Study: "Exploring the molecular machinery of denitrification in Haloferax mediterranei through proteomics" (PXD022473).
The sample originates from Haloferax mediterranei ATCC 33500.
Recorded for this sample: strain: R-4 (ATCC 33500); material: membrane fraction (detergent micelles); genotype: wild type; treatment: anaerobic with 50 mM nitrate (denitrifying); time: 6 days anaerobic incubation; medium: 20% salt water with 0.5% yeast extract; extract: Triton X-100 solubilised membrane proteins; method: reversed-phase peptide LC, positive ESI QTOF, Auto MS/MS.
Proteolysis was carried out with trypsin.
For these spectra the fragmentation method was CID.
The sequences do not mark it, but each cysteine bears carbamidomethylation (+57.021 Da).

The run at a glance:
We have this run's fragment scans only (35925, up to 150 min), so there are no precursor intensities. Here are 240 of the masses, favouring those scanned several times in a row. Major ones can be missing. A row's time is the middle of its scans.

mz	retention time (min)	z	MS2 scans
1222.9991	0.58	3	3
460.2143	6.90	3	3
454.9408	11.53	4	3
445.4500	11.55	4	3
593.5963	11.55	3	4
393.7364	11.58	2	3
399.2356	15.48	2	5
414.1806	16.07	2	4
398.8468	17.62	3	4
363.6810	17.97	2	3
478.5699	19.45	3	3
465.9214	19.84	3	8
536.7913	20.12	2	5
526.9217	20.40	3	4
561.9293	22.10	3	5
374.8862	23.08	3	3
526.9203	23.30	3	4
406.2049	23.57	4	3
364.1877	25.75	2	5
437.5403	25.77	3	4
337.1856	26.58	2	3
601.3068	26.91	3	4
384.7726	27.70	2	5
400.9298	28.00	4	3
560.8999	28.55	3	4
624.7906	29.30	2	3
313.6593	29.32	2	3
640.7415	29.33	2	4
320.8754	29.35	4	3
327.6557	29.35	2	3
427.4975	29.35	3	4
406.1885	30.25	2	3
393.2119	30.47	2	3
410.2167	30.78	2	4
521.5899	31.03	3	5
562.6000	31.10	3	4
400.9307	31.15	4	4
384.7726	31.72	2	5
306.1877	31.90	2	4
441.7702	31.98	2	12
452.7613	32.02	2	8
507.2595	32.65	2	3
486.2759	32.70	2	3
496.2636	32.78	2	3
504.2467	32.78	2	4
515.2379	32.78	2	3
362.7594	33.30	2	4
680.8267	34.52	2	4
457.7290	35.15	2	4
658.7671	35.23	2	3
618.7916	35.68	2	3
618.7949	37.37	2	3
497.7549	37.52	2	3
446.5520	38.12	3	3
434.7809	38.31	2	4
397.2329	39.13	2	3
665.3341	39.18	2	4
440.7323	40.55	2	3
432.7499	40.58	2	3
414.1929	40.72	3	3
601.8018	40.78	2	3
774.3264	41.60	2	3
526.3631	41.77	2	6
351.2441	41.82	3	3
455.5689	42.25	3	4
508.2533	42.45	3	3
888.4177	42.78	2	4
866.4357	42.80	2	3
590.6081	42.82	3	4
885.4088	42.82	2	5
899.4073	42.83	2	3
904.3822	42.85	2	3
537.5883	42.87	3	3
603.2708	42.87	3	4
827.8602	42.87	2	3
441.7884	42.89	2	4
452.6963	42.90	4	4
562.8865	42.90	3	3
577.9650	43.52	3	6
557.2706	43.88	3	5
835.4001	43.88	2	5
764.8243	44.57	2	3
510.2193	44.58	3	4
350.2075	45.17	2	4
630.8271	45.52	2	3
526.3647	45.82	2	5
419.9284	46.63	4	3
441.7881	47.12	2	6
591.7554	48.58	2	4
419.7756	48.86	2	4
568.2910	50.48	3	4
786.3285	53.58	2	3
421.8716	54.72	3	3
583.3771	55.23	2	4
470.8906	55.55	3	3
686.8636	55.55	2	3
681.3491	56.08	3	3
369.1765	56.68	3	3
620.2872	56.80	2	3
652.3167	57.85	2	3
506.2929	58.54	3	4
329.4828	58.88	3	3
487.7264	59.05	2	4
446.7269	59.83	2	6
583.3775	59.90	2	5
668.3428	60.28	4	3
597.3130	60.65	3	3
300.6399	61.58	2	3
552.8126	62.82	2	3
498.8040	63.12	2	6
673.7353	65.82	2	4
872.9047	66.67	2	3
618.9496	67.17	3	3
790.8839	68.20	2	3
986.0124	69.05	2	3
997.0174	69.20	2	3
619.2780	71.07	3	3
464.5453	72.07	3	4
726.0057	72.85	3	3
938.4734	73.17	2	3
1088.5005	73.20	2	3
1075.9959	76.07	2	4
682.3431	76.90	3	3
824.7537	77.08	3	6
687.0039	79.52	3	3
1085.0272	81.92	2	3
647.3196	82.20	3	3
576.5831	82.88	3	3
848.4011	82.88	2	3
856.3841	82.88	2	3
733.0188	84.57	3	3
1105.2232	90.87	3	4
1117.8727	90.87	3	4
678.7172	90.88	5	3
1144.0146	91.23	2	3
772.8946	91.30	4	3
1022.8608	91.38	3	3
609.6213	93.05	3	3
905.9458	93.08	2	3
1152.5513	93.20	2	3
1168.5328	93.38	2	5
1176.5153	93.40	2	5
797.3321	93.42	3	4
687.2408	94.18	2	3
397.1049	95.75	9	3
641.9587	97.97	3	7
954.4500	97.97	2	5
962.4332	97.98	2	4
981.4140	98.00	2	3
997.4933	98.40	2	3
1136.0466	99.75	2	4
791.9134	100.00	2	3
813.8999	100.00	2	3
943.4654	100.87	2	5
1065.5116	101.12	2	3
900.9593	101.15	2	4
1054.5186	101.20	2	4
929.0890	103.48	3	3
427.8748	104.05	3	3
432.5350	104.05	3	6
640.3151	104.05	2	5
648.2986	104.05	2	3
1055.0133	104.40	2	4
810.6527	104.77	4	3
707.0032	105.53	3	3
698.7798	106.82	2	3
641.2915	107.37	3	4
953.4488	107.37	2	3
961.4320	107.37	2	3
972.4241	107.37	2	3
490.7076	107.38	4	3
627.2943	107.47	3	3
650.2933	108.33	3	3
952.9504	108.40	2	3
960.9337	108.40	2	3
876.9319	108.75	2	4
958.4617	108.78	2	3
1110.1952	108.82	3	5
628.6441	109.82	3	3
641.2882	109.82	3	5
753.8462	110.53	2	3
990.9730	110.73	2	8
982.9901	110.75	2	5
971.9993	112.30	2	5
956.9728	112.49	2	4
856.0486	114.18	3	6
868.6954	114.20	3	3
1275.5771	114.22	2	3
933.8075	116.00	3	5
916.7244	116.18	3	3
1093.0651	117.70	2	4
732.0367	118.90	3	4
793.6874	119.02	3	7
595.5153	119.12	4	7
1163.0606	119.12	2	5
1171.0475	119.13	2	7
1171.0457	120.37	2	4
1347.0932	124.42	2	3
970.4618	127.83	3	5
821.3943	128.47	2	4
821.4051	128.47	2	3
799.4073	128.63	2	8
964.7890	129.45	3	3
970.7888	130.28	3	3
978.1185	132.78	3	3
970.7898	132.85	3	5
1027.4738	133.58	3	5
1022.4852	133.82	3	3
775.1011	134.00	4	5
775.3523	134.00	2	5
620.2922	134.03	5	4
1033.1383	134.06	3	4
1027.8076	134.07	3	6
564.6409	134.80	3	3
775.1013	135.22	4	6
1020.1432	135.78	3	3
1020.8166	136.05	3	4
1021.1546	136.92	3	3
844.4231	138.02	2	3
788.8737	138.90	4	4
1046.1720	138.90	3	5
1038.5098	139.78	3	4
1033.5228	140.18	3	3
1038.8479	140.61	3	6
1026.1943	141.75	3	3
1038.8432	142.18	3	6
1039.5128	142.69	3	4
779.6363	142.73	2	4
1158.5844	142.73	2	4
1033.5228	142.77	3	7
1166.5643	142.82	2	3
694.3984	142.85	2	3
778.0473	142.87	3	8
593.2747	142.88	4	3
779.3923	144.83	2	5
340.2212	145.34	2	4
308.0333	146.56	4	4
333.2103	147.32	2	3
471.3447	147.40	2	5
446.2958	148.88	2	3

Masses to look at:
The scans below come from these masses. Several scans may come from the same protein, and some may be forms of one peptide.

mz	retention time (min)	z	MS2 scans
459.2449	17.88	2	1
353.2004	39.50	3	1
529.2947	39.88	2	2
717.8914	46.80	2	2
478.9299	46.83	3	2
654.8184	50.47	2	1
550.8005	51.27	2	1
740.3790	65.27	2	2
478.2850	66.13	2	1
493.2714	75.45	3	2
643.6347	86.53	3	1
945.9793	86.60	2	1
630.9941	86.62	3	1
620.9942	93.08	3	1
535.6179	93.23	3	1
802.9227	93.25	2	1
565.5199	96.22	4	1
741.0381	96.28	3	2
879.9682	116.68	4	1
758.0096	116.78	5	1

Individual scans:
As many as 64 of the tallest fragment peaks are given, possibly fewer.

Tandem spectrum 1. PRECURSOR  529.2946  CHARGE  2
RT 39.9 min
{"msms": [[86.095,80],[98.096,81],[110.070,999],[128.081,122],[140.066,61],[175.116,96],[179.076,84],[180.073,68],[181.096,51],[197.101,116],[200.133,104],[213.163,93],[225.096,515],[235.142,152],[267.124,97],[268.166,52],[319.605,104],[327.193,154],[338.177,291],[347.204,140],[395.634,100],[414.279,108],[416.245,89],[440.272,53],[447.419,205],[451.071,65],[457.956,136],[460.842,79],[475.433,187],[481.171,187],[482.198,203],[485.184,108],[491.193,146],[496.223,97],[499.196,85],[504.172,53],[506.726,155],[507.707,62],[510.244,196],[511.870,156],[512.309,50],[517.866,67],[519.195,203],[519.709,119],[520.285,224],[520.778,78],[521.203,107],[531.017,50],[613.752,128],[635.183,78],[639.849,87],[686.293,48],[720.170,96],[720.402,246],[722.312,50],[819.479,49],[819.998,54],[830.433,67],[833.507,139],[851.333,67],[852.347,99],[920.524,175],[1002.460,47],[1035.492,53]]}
Possible peptides:
1) HSIPTLAYR [95%]
Protein: MBL fold metallo-hydrolase (elaC, I3R891)
Explained peaks:
m/z 110.070: immonium H
m/z 225.096: b_2
m/z 338.177: b_3
m/z 720.402: b_7
m/z 520.285: prec-H2O++
m/z 920.524: y_8
m/z 197.101: a_2
m/z 175.116: y_1
m/z 86.095: immonium L/I
m/z 520.778: prec-NH3++

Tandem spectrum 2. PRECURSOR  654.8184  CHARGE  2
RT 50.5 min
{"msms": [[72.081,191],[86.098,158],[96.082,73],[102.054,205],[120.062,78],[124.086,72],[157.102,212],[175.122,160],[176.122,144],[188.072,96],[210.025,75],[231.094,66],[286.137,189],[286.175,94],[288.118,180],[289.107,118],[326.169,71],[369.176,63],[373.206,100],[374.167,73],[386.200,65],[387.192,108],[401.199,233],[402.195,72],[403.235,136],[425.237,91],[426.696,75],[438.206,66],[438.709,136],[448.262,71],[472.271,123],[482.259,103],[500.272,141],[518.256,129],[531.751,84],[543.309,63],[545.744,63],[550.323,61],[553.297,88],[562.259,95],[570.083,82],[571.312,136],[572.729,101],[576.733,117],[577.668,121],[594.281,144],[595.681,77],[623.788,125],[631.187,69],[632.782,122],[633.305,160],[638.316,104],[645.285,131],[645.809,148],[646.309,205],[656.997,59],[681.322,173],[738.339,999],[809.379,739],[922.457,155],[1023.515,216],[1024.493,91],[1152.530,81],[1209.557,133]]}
Possible peptides:
1) VGETLAGYDIDR [90%]
Protein: MBL fold metallo-hydrolase (elaC, I3R891)
Explained peaks:
m/z 738.339: y_6
m/z 809.379: y_7
m/z 1023.515: y_9
m/z 102.054: immonium E
m/z 646.309: prec-NH3++
m/z 72.081: immonium V
m/z 286.137: b_3
m/z 288.118: internal GET
m/z 681.322: y_5
m/z 175.122: y_1
m/z 86.098: immonium L/I
m/z 922.457: y_8
m/z 645.809: prec-H2O++
m/z 500.272: b_5
m/z 403.235: y_3
m/z 571.312: b_6
m/z 1209.557: y_11
m/z 518.256: y_4
m/z 387.192: b_4
m/z 482.259: b_5-H2O
m/z 286.175: internal TLA
m/z 553.297: b_6-H2O
m/z 386.200: y_3-NH3
m/z 369.176: b_4-H2O

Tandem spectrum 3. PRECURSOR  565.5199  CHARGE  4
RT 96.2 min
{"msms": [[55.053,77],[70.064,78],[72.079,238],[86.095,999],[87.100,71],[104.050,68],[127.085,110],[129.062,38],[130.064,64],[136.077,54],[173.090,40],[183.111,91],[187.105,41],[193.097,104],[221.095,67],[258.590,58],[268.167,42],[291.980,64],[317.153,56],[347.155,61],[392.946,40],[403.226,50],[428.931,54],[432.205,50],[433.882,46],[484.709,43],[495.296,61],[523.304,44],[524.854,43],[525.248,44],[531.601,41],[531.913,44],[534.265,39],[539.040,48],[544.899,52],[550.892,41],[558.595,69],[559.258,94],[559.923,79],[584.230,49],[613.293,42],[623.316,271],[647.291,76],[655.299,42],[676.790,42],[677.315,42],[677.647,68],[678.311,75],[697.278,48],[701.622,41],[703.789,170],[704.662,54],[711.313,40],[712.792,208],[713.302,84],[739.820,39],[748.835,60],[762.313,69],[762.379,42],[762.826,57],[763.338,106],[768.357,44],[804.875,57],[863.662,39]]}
Possible peptides: no confident match

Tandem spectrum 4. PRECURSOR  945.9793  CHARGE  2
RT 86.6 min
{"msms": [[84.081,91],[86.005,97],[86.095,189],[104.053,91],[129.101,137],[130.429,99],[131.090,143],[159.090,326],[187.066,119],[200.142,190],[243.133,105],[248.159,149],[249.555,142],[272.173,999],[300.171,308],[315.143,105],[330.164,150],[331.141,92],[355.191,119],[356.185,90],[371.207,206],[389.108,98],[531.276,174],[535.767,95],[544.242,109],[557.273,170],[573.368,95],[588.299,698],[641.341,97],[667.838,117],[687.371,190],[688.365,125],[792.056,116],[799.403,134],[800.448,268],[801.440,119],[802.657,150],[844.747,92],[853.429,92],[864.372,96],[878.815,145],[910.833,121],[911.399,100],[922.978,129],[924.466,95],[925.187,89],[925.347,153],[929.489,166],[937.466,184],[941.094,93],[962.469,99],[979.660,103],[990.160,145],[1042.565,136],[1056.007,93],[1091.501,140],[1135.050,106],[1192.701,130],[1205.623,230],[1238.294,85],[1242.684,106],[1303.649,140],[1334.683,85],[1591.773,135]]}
Possible peptides:
1) WLAGEEYLEIVGPEGTK [99%]
Protein: MBL fold metallo-hydrolase (elaC, I3R891)
Explained peaks:
m/z 272.173: a_2
m/z 588.299: y_6
m/z 159.090: immonium W
m/z 300.171: b_2
m/z 800.448: y_8
m/z 1205.623: y_11
m/z 371.207: b_3
m/z 687.371: y_7
m/z 86.095: immonium L/I
m/z 937.466: prec-NH3++
m/z 531.276: y_5
m/z 557.273: b_5
m/z 929.489: y_9
m/z 248.159: y_2
m/z 1091.501: b_9
m/z 1303.649: b_11
m/z 129.101: y_1-H2O
m/z 1042.565: y_10
m/z 1591.773: y_15
m/z 667.838: y_12++
m/z 243.133: internal LE
m/z 962.469: b_8
m/z 84.081: immonium K-NH3
m/z 1334.683: y_12

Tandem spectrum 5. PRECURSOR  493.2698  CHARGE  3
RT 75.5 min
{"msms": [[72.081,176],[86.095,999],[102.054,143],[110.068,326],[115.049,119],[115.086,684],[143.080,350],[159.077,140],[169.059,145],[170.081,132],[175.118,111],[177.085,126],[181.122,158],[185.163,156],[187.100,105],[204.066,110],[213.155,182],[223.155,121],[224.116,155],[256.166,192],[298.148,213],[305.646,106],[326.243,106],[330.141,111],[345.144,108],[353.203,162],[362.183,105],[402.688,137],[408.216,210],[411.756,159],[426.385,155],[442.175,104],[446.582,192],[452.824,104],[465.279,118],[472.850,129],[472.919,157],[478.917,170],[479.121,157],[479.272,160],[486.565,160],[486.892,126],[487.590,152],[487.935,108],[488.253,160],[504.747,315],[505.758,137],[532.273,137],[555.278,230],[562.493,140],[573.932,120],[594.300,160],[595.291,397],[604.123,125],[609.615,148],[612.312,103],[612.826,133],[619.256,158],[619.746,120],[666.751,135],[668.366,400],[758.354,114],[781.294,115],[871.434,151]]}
Possible peptides:
1) [Carbamyl]-VILTHLYPHADR [85%]
Protein: MBL fold metallo-hydrolase (elaC, I3R891)
Explained peaks:
m/z 86.095: immonium L/I
m/z 115.086: a_1
m/z 668.366: y_11++
m/z 595.291: y_5
m/z 143.080: b_1
m/z 110.068: immonium H
m/z 504.747: y_8++
m/z 555.278: y_9++
m/z 298.148: y_5++
m/z 408.216: y_10+++
m/z 256.166: b_2
m/z 72.081: immonium V
m/z 487.590: prec-NH3+++
m/z 871.434: y_7
m/z 465.279: internal ILTH
m/z 758.354: y_6
m/z 175.118: y_1

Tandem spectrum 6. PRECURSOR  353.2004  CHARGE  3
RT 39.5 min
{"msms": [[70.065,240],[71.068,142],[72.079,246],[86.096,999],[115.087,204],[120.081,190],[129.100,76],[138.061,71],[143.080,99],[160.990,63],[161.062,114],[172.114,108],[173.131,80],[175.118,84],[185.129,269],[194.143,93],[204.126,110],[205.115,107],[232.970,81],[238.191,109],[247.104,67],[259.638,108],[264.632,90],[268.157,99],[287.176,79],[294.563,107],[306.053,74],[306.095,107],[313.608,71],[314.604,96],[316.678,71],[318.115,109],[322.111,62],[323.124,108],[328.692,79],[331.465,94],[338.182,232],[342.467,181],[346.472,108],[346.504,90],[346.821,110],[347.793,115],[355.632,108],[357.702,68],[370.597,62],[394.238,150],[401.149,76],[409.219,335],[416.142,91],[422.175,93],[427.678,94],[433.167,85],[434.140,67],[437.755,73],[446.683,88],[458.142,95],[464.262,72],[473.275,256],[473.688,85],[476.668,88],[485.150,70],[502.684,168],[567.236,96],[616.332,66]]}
Possible peptides:
1) HSIPTLAYR [60%]
Protein: MBL fold metallo-hydrolase (elaC, I3R891), if the peptide is right
Explained peaks:
m/z 86.096: immonium L/I
m/z 409.219: y_3
m/z 70.065: immonium P
m/z 338.182: b_3
m/z 259.638: b_5-H2O++
m/z 205.115: y_3++
m/z 175.118: y_1

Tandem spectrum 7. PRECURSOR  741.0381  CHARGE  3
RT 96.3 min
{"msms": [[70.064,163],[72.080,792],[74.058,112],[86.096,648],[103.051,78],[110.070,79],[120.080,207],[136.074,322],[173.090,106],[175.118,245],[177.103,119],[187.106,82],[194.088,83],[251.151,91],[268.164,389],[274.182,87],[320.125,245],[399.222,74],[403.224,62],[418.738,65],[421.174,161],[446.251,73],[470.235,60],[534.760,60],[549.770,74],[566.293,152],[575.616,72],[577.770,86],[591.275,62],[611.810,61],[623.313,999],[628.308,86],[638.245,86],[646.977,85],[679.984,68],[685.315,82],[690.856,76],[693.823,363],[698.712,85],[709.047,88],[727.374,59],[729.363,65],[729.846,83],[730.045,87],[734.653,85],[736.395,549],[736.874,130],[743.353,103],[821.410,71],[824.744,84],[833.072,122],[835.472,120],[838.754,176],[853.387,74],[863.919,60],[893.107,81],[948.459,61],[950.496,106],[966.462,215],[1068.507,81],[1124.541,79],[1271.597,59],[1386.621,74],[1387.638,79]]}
Possible peptides:
1) EVGPHEFGITGFDVLGYEVR [99%]
Protein: MBL fold metallo-hydrolase (elaC, I3R891)
Explained peaks:
m/z 623.313: y_5
m/z 72.080: immonium V
m/z 86.096: immonium L/I
m/z 736.395: y_6
m/z 693.823: b_13++
m/z 136.074: immonium Y
m/z 175.118: y_1
m/z 320.125: internal GFD
m/z 966.462: b_9
m/z 120.080: immonium F
m/z 70.064: immonium P
m/z 421.174: internal TGFD
m/z 566.293: y_4
m/z 835.472: y_7
m/z 950.496: y_8
m/z 743.353: b_14++
m/z 628.308: y_11++
m/z 1124.541: b_11
m/z 110.070: immonium H
m/z 1386.621: b_13
m/z 853.387: b_8
m/z 403.224: y_3
m/z 948.459: b_9-H2O
m/z 1271.597: b_12

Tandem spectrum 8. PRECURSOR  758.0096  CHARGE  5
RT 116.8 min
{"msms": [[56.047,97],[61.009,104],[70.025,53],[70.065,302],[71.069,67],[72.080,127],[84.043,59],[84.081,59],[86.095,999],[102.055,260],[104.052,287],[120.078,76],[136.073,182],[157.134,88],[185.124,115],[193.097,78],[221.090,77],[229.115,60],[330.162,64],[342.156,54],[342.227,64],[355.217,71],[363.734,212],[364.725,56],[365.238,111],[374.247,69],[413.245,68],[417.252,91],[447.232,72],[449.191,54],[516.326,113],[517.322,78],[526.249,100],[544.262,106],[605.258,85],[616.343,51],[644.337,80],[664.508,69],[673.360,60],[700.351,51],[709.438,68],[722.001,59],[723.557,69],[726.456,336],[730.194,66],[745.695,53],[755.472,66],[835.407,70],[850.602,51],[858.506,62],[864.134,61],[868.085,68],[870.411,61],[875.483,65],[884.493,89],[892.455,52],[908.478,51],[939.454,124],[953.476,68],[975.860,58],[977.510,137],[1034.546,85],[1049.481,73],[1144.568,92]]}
Possible peptides:
1) LAETEVGYEGISSVLLTHLHLDHVSDLMPLVK[Carbamyl]AR [35%]
Protein: MBL fold metallo-hydrolase (elaC, I3R891), if the peptide is right
Explained peaks:
m/z 86.095: immonium L/I
m/z 726.456: y_6
m/z 70.065: immonium P
m/z 104.052: immonium M
m/z 102.055: immonium E
m/z 363.734: y_6++
m/z 72.080: immonium V
m/z 516.326: y_4
m/z 544.262: b_5
m/z 526.249: b_5-H2O
m/z 417.252: y_3
m/z 157.134: a_2
m/z 193.097: internal GY-CO
m/z 221.090: internal GY
m/z 1049.481: b_10
m/z 355.217: y_6-NH3++
m/z 709.438: y_6-NH3
m/z 71.069: immonium P M+1
m/z 875.483: y_23+++
m/z 700.351: b_7

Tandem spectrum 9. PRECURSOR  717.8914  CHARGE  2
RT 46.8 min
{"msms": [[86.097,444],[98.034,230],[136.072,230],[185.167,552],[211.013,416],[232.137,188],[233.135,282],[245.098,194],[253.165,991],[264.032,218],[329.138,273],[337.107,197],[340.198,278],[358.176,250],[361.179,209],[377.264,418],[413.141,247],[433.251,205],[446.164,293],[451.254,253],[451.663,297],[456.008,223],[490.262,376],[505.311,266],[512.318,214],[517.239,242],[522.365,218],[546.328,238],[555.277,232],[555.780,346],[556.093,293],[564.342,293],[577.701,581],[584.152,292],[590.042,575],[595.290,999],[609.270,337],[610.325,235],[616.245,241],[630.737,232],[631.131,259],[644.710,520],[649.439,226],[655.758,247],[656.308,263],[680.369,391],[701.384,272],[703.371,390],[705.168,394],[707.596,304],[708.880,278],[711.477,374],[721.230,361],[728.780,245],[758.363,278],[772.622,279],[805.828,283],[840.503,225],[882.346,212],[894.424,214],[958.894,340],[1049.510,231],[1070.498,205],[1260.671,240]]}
Compared with scan 5, the neutral mass is about 43.02 Da lighter. The peaks in common include scan 5's y_5, y_6 and y_9++.
Possible peptides:
1) VILTHLYPHADR [90%]
Protein: MBL fold metallo-hydrolase (elaC, I3R891)
Explained peaks:
m/z 595.290: y_5
m/z 185.167: a_2
m/z 86.097: immonium L/I
m/z 564.342: b_5
m/z 708.880: prec-H2O++
m/z 758.363: y_6
m/z 1260.671: b_11
m/z 555.277: y_9++
m/z 840.503: b_7
m/z 361.179: y_3

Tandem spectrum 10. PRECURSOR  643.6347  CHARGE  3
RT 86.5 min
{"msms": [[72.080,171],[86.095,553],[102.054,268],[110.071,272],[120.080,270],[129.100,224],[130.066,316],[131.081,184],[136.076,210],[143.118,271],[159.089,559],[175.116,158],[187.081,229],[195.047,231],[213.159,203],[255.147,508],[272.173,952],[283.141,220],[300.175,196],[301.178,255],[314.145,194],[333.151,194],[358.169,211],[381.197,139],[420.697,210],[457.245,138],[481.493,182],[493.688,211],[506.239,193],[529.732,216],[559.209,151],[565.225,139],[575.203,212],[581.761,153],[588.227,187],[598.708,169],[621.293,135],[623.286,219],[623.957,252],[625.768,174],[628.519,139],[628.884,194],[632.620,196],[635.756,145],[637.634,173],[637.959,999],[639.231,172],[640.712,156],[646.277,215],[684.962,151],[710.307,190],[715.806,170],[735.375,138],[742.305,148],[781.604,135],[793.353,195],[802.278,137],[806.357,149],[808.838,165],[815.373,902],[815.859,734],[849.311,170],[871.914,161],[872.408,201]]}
Possible peptides: unidentified

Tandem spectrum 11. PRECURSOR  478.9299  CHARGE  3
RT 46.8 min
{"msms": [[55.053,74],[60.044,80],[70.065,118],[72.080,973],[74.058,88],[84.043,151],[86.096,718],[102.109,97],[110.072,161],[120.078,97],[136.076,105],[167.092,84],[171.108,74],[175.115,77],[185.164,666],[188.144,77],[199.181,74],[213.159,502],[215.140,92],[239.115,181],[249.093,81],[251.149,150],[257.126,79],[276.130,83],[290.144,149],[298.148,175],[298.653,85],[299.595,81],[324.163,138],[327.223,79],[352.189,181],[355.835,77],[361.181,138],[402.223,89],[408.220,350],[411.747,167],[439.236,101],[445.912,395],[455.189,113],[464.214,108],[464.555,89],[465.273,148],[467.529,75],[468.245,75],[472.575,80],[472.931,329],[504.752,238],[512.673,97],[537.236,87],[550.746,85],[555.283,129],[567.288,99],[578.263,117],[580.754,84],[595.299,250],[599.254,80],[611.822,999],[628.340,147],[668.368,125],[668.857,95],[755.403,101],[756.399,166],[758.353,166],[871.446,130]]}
Same neutral mass as scan 9, in a different charge state and at about the same time. Shared peaks include that scan's y_3, y_5, y_6 and y_9++.
Possible peptides:
1) VILTHLYPHADR [90%]
Protein: MBL fold metallo-hydrolase (elaC, I3R891)
Explained peaks:
m/z 611.822: y_10++
m/z 72.080: immonium V
m/z 86.096: immonium L/I
m/z 185.164: a_2
m/z 213.159: b_2
m/z 445.912: y_11+++
m/z 472.931: prec-H2O+++
m/z 595.299: y_5
m/z 504.752: y_8++
m/z 239.115: internal TH
m/z 298.148: y_5++
m/z 411.747: b_7-H2O++
m/z 758.353: y_6
m/z 110.072: immonium H
m/z 251.149: internal HL
m/z 290.144: y_2
m/z 361.181: y_3
m/z 871.446: y_7
m/z 555.283: y_9++
m/z 668.368: y_11++
m/z 70.065: immonium P
m/z 578.263: y_5-NH3
m/z 136.076: immonium Y
m/z 215.140: internal LT

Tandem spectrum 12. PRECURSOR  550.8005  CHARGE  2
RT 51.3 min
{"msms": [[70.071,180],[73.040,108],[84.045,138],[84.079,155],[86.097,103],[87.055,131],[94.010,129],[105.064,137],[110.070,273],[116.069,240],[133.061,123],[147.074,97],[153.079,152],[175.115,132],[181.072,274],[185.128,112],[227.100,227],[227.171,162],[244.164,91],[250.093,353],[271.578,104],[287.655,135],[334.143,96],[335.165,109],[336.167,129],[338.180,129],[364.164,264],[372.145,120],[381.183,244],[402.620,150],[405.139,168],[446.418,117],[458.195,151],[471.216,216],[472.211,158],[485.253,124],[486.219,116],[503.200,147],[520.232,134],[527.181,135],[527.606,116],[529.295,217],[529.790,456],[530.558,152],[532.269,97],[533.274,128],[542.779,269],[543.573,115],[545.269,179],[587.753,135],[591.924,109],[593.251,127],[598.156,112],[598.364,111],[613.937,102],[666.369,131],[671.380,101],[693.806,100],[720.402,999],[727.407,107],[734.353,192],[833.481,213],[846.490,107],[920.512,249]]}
Compared with scan 1, this peptide measures about 43.01 Da heavier. The peaks in common include scan 1's y_1 and y_8. Shifted by that mass: that scan's b_3 to 381.183.
Possible peptides:
1) [Carbamyl]-HSIPTLAYR [85%]
Protein: MBL fold metallo-hydrolase (elaC, I3R891)
Explained peaks:
m/z 720.402: y_6
m/z 250.093: b_2-H2O
m/z 181.072: b_1
m/z 110.070: immonium H
m/z 920.512: y_8
m/z 381.183: b_3
m/z 833.481: y_7
m/z 153.079: a_1
m/z 175.115: y_1
m/z 338.180: y_2
m/z 86.097: immonium L/I

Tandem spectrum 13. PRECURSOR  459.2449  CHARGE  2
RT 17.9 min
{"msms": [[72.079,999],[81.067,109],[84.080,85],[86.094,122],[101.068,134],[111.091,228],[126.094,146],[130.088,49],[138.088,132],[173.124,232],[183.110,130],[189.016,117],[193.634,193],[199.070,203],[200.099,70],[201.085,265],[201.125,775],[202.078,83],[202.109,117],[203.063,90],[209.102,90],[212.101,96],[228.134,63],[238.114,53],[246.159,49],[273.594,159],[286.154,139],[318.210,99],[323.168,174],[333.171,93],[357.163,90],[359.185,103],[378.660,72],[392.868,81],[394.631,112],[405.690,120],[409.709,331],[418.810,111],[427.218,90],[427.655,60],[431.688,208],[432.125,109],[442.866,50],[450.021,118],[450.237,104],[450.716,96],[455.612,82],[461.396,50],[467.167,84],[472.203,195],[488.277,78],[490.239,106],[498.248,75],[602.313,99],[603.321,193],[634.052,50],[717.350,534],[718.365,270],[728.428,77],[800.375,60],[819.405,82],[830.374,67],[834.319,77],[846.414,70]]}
Possible peptides:
1) VTDNLEAR [70%]
Protein: MBL fold metallo-hydrolase (elaC, I3R891), if the peptide is right
Explained peaks:
m/z 72.079: immonium V
m/z 201.125: b_2
m/z 717.350: y_6
m/z 409.709: y_7++
m/z 183.110: b_2-H2O
m/z 86.094: immonium L/I
m/z 450.237: prec-H2O++
m/z 359.185: y_6++
m/z 450.716: prec-NH3++
m/z 488.277: y_4
m/z 800.375: y_7-H2O
m/z 246.159: y_2

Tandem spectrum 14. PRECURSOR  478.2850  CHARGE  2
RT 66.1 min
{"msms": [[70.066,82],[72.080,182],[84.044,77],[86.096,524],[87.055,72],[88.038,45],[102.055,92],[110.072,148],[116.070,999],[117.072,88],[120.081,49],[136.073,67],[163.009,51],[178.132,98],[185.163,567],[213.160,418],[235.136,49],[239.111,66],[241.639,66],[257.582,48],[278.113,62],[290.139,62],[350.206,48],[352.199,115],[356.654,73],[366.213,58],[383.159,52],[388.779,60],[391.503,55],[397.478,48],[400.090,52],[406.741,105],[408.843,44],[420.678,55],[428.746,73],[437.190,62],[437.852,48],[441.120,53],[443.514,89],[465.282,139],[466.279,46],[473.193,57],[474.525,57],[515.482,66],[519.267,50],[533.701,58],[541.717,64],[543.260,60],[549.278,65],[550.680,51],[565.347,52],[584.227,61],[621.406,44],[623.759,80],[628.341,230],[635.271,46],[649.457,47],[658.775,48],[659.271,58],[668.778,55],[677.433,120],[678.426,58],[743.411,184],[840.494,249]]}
Possible peptides:
1) VILTHLYP [90%]
Protein: MBL fold metallo-hydrolase (elaC, I3R891)
Explained peaks:
m/z 116.070: y_1
m/z 185.163: a_2
m/z 86.096: immonium L/I
m/z 213.160: b_2
m/z 840.494: b_7
m/z 743.411: y_6
m/z 72.080: immonium V
m/z 110.072: immonium H
m/z 465.282: internal ILTH
m/z 677.433: b_6
m/z 352.199: internal LTH
m/z 117.072: y_1 M+1
m/z 70.066: immonium P
m/z 428.746: y_7++
m/z 136.073: immonium Y

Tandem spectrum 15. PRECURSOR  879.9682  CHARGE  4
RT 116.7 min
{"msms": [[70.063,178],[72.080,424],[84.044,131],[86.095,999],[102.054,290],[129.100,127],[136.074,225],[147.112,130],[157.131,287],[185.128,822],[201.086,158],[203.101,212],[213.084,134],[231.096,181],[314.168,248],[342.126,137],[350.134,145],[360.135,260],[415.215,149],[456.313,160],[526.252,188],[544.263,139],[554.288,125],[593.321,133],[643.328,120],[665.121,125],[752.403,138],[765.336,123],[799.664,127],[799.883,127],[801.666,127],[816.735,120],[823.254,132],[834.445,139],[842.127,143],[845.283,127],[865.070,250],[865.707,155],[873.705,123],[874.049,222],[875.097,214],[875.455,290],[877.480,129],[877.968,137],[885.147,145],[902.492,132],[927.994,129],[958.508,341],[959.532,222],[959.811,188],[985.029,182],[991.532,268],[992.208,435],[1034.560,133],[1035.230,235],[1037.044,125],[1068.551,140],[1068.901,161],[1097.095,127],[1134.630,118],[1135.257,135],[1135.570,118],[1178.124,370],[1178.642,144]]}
Possible peptides:
1) LAETEVGYEGISSVLLTHLHLDHVSDLMPLVK selected as M+1 [90%]
Protein: MBL fold metallo-hydrolase (elaC, I3R891)
Explained peaks:
m/z 86.095: immonium L/I
m/z 185.128: b_2
m/z 72.080: immonium V
m/z 958.508: y_26+++
m/z 102.054: immonium E
m/z 875.455: prec-NH3++++
m/z 157.131: a_2
m/z 991.532: y_27+++
m/z 314.168: b_3
m/z 136.074: immonium Y
m/z 203.101: internal ET-CO
m/z 526.252: b_5-H2O
m/z 231.096: internal ET
m/z 70.063: immonium P
m/z 456.313: y_4
m/z 201.086: internal AE
m/z 415.215: b_4
m/z 885.147: y_24+++
m/z 350.134: internal GYE
m/z 842.127: y_23+++
m/z 544.263: b_5
m/z 752.403: y_13++
m/z 1034.560: y_28+++
m/z 902.492: y_8
m/z 84.044: immonium E-H2O
m/z 147.112: y_1
m/z 877.480: y_15++
m/z 927.994: y_16++
m/z 129.100: y_1-H2O
m/z 643.328: b_6

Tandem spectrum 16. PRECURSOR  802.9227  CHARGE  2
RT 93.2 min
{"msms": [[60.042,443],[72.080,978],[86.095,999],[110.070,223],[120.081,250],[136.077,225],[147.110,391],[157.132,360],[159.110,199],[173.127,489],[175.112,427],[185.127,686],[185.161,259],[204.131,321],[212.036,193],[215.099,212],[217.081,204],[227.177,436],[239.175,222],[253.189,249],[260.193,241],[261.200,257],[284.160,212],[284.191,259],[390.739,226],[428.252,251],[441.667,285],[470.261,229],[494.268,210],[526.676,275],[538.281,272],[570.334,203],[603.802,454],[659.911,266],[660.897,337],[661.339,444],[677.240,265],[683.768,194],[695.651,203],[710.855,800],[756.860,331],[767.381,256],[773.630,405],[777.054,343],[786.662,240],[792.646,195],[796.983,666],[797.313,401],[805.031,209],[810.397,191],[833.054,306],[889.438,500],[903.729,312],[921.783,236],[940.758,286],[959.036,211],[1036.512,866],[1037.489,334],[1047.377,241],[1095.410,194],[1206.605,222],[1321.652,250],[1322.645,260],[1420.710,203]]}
Possible peptides:
1) ALVDGLFDVHDYLK [99%]
Protein: MBL fold metallo-hydrolase (elaC, I3R891)
Explained peaks:
m/z 86.095: immonium L/I
m/z 72.080: immonium V
m/z 1036.512: y_8
m/z 710.855: y_12++
m/z 185.127: b_2
m/z 889.438: y_7
m/z 603.802: y_10++
m/z 147.110: y_1
m/z 157.132: a_2
m/z 538.281: y_4
m/z 1322.645: y_11 M+1
m/z 284.191: b_3
m/z 767.381: y_13++
m/z 1321.652: y_11
m/z 120.081: immonium F
m/z 260.193: y_2
m/z 136.077: immonium Y
m/z 110.070: immonium H
m/z 1206.605: y_10
m/z 1420.710: y_12

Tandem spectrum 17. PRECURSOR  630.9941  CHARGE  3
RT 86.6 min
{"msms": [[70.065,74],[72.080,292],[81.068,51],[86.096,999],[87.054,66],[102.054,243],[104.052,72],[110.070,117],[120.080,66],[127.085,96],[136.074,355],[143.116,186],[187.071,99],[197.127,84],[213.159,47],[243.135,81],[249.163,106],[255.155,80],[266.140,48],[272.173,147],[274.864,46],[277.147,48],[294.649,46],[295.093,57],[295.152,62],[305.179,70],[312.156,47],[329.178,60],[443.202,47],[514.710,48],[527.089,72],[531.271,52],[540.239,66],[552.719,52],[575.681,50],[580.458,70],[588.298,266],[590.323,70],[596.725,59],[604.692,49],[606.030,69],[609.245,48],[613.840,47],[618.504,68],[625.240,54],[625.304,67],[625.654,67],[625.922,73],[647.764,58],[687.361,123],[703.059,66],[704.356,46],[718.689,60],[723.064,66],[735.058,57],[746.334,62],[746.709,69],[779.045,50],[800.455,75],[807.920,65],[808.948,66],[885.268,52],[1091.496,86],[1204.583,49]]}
The same neutral mass as scan 4, in a different charge state and at about the same time. Recurring here: scan 4's b_9, y_5, y_6, y_7 and y_8.
Possible peptides:
1) WLAGEEYLEIVGPEGTK [90%]
Protein: MBL fold metallo-hydrolase (elaC, I3R891)
Explained peaks:
m/z 86.096: immonium L/I
m/z 136.074: immonium Y
m/z 72.080: immonium V
m/z 588.298: y_6
m/z 102.054: immonium E
m/z 272.173: a_2
m/z 687.361: y_7
m/z 187.071: internal GE
m/z 1091.496: b_9
m/z 800.455: y_8
m/z 70.065: immonium P
m/z 305.179: y_3
m/z 625.304: prec-NH3+++
m/z 531.271: y_5
m/z 1204.583: b_10
m/z 266.140: y_5++
m/z 213.159: internal IV
m/z 294.649: y_6++

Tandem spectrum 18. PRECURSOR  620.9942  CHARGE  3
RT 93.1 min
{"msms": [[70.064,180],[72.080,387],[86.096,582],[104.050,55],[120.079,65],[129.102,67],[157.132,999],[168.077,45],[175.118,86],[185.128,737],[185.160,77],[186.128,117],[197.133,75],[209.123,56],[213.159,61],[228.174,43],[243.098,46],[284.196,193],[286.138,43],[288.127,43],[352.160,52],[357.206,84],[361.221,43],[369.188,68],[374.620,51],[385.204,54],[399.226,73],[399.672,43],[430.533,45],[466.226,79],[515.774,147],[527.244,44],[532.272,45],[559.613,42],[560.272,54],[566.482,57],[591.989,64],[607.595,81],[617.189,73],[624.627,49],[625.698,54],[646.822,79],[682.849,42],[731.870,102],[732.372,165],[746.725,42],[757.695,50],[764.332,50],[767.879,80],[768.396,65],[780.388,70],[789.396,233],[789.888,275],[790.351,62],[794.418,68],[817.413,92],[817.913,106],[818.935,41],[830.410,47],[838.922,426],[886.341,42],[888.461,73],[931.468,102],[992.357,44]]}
Compared with scan 16, this peptide measures about 256.13 Da heavier. Recurring here: scan 16's b_2 and b_3. Moved by the same mass, divided by the ion's charge: scan 16's y_4 to 794.418 (y_6 here), y_10++ to 731.870 (y_12++ here), y_12++ to 838.922 (y_14++ here).
Possible peptides:
1) ALVDGLFDVHDYLK[Carbamyl]GR [65%]
Protein: MBL fold metallo-hydrolase (elaC, I3R891), if the peptide is right
Explained peaks:
m/z 157.132: a_2
m/z 185.128: b_2
m/z 86.096: immonium L/I
m/z 838.922: y_14++
m/z 72.080: immonium V
m/z 789.396: y_13++
m/z 284.196: b_3
m/z 732.372: y_12++ M+1
m/z 515.774: y_8++
m/z 931.468: y_7
m/z 731.870: y_12++
m/z 175.118: y_1
m/z 646.822: y_10++
m/z 399.226: b_4
m/z 780.388: y_13-H2O++
m/z 794.418: y_6
m/z 120.079: immonium F
m/z 213.159: internal LV
m/z 352.160: internal DVH
m/z 830.410: y_14-NH3++
m/z 286.138: internal DGL
m/z 559.613: y_14+++

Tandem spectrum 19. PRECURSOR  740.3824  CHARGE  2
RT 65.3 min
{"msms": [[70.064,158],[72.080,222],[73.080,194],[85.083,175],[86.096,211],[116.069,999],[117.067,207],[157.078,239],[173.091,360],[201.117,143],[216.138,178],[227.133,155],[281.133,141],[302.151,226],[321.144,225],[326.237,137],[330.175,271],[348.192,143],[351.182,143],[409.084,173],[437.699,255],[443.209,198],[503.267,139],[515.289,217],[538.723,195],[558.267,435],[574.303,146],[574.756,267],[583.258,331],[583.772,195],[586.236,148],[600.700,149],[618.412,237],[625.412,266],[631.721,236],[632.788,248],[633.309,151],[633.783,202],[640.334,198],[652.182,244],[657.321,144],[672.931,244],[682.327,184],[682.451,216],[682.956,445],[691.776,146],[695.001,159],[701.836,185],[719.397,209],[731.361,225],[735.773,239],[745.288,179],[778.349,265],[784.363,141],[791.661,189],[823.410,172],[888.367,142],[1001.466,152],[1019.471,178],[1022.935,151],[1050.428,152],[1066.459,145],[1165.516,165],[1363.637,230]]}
Possible peptides:
1) VTFLGTGSAMPVSGR [60%]
Protein: MBL fold metallo-hydrolase (elaC, I3R891), if the peptide is right
Explained peaks:
m/z 330.175: b_3-H2O
m/z 302.151: y_3-NH3
m/z 72.080: immonium V
m/z 515.289: y_5
m/z 86.096: immonium L/I
m/z 640.334: y_13++
m/z 682.327: y_14-NH3++
m/z 70.064: immonium P
m/z 1001.466: y_11-H2O
m/z 348.192: b_3

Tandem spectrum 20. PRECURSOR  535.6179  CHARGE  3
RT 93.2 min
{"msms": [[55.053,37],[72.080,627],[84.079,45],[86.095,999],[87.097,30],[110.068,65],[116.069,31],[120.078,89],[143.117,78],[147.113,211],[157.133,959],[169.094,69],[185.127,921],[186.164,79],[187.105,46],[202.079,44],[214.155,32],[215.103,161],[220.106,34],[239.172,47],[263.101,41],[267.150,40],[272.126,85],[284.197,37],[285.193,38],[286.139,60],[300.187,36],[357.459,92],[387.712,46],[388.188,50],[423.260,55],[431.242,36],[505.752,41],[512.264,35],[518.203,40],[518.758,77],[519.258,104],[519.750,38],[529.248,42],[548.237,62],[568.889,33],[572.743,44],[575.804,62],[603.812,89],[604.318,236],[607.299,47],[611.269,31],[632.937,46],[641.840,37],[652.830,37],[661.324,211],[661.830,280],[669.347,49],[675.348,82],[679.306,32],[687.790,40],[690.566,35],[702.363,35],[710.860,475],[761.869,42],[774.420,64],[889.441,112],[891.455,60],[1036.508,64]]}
The same neutral mass as scan 16, in a different charge state and at about the same time. Recurring here: that scan's b_2, b_3, y_1, y_7, y_8, y_10++ and y_12++.
Possible peptides:
1) ALVDGLFDVHDYLK [99%]
Protein: MBL fold metallo-hydrolase (elaC, I3R891)
Explained peaks:
m/z 86.095: immonium L/I
m/z 157.133: a_2
m/z 185.127: b_2
m/z 72.080: immonium V
m/z 710.860: y_12++
m/z 661.830: y_11++ M+1
m/z 147.113: y_1
m/z 661.324: y_11++
m/z 215.103: internal VD
m/z 889.441: y_7
m/z 603.812: y_10++
m/z 272.126: internal VDG
m/z 675.348: y_5
m/z 518.758: y_8++
m/z 1036.508: y_8
m/z 774.420: y_6
m/z 286.139: internal DGL
m/z 423.260: y_3
m/z 387.712: y_6++
m/z 263.101: internal FD
m/z 284.197: b_3
m/z 87.097: immonium L/I M+1

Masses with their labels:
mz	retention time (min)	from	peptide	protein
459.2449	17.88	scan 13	VTDNLEAR (uncertain)	elaC, if the peptide is right
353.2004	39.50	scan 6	HSIPTLAYR (uncertain)	elaC, if the peptide is right
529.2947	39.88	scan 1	HSIPTLAYR	elaC
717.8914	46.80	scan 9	VILTHLYPHADR	elaC
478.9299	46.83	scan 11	VILTHLYPHADR	elaC
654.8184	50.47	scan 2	VGETLAGYDIDR	elaC
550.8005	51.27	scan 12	[Carbamyl]-HSIPTLAYR	elaC
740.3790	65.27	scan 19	VTFLGTGSAMPVSGR (uncertain)	elaC, if the peptide is right
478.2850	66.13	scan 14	VILTHLYP	elaC
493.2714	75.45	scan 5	[Carbamyl]-VILTHLYPHADR	elaC
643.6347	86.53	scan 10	not assigned	-
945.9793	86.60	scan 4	WLAGEEYLEIVGPEGTK	elaC
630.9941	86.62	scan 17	WLAGEEYLEIVGPEGTK	elaC
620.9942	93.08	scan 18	ALVDGLFDVHDYLK[Carbamyl]GR (uncertain)	elaC, if the peptide is right
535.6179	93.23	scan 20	ALVDGLFDVHDYLK	elaC
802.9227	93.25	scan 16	ALVDGLFDVHDYLK	elaC
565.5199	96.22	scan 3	not assigned	-
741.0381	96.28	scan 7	EVGPHEFGITGFDVLGYEVR	elaC
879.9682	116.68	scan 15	LAETEVGYEGISSVLLTHLHLDHVSDLMPLVK selected as M+1	elaC
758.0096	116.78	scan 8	LAETEVGYEGISSVLLTHLHLDHVSDLMPLVK[Carbamyl]AR (only a guess)	elaC, if the peptide is right

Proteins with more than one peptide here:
- Scans 1, 2, 4, 5, 7, 9, 11, 12, 14, 15, 16, 17 and 20: 8 peptides of MBL fold metallo-hydrolase (elaC, I3R891). These scans cover residues 43-74, 77-107, 116-144 and 197-220 of its 248 residues. Scans 6, 8, 13, 18 and 19 may belong here too.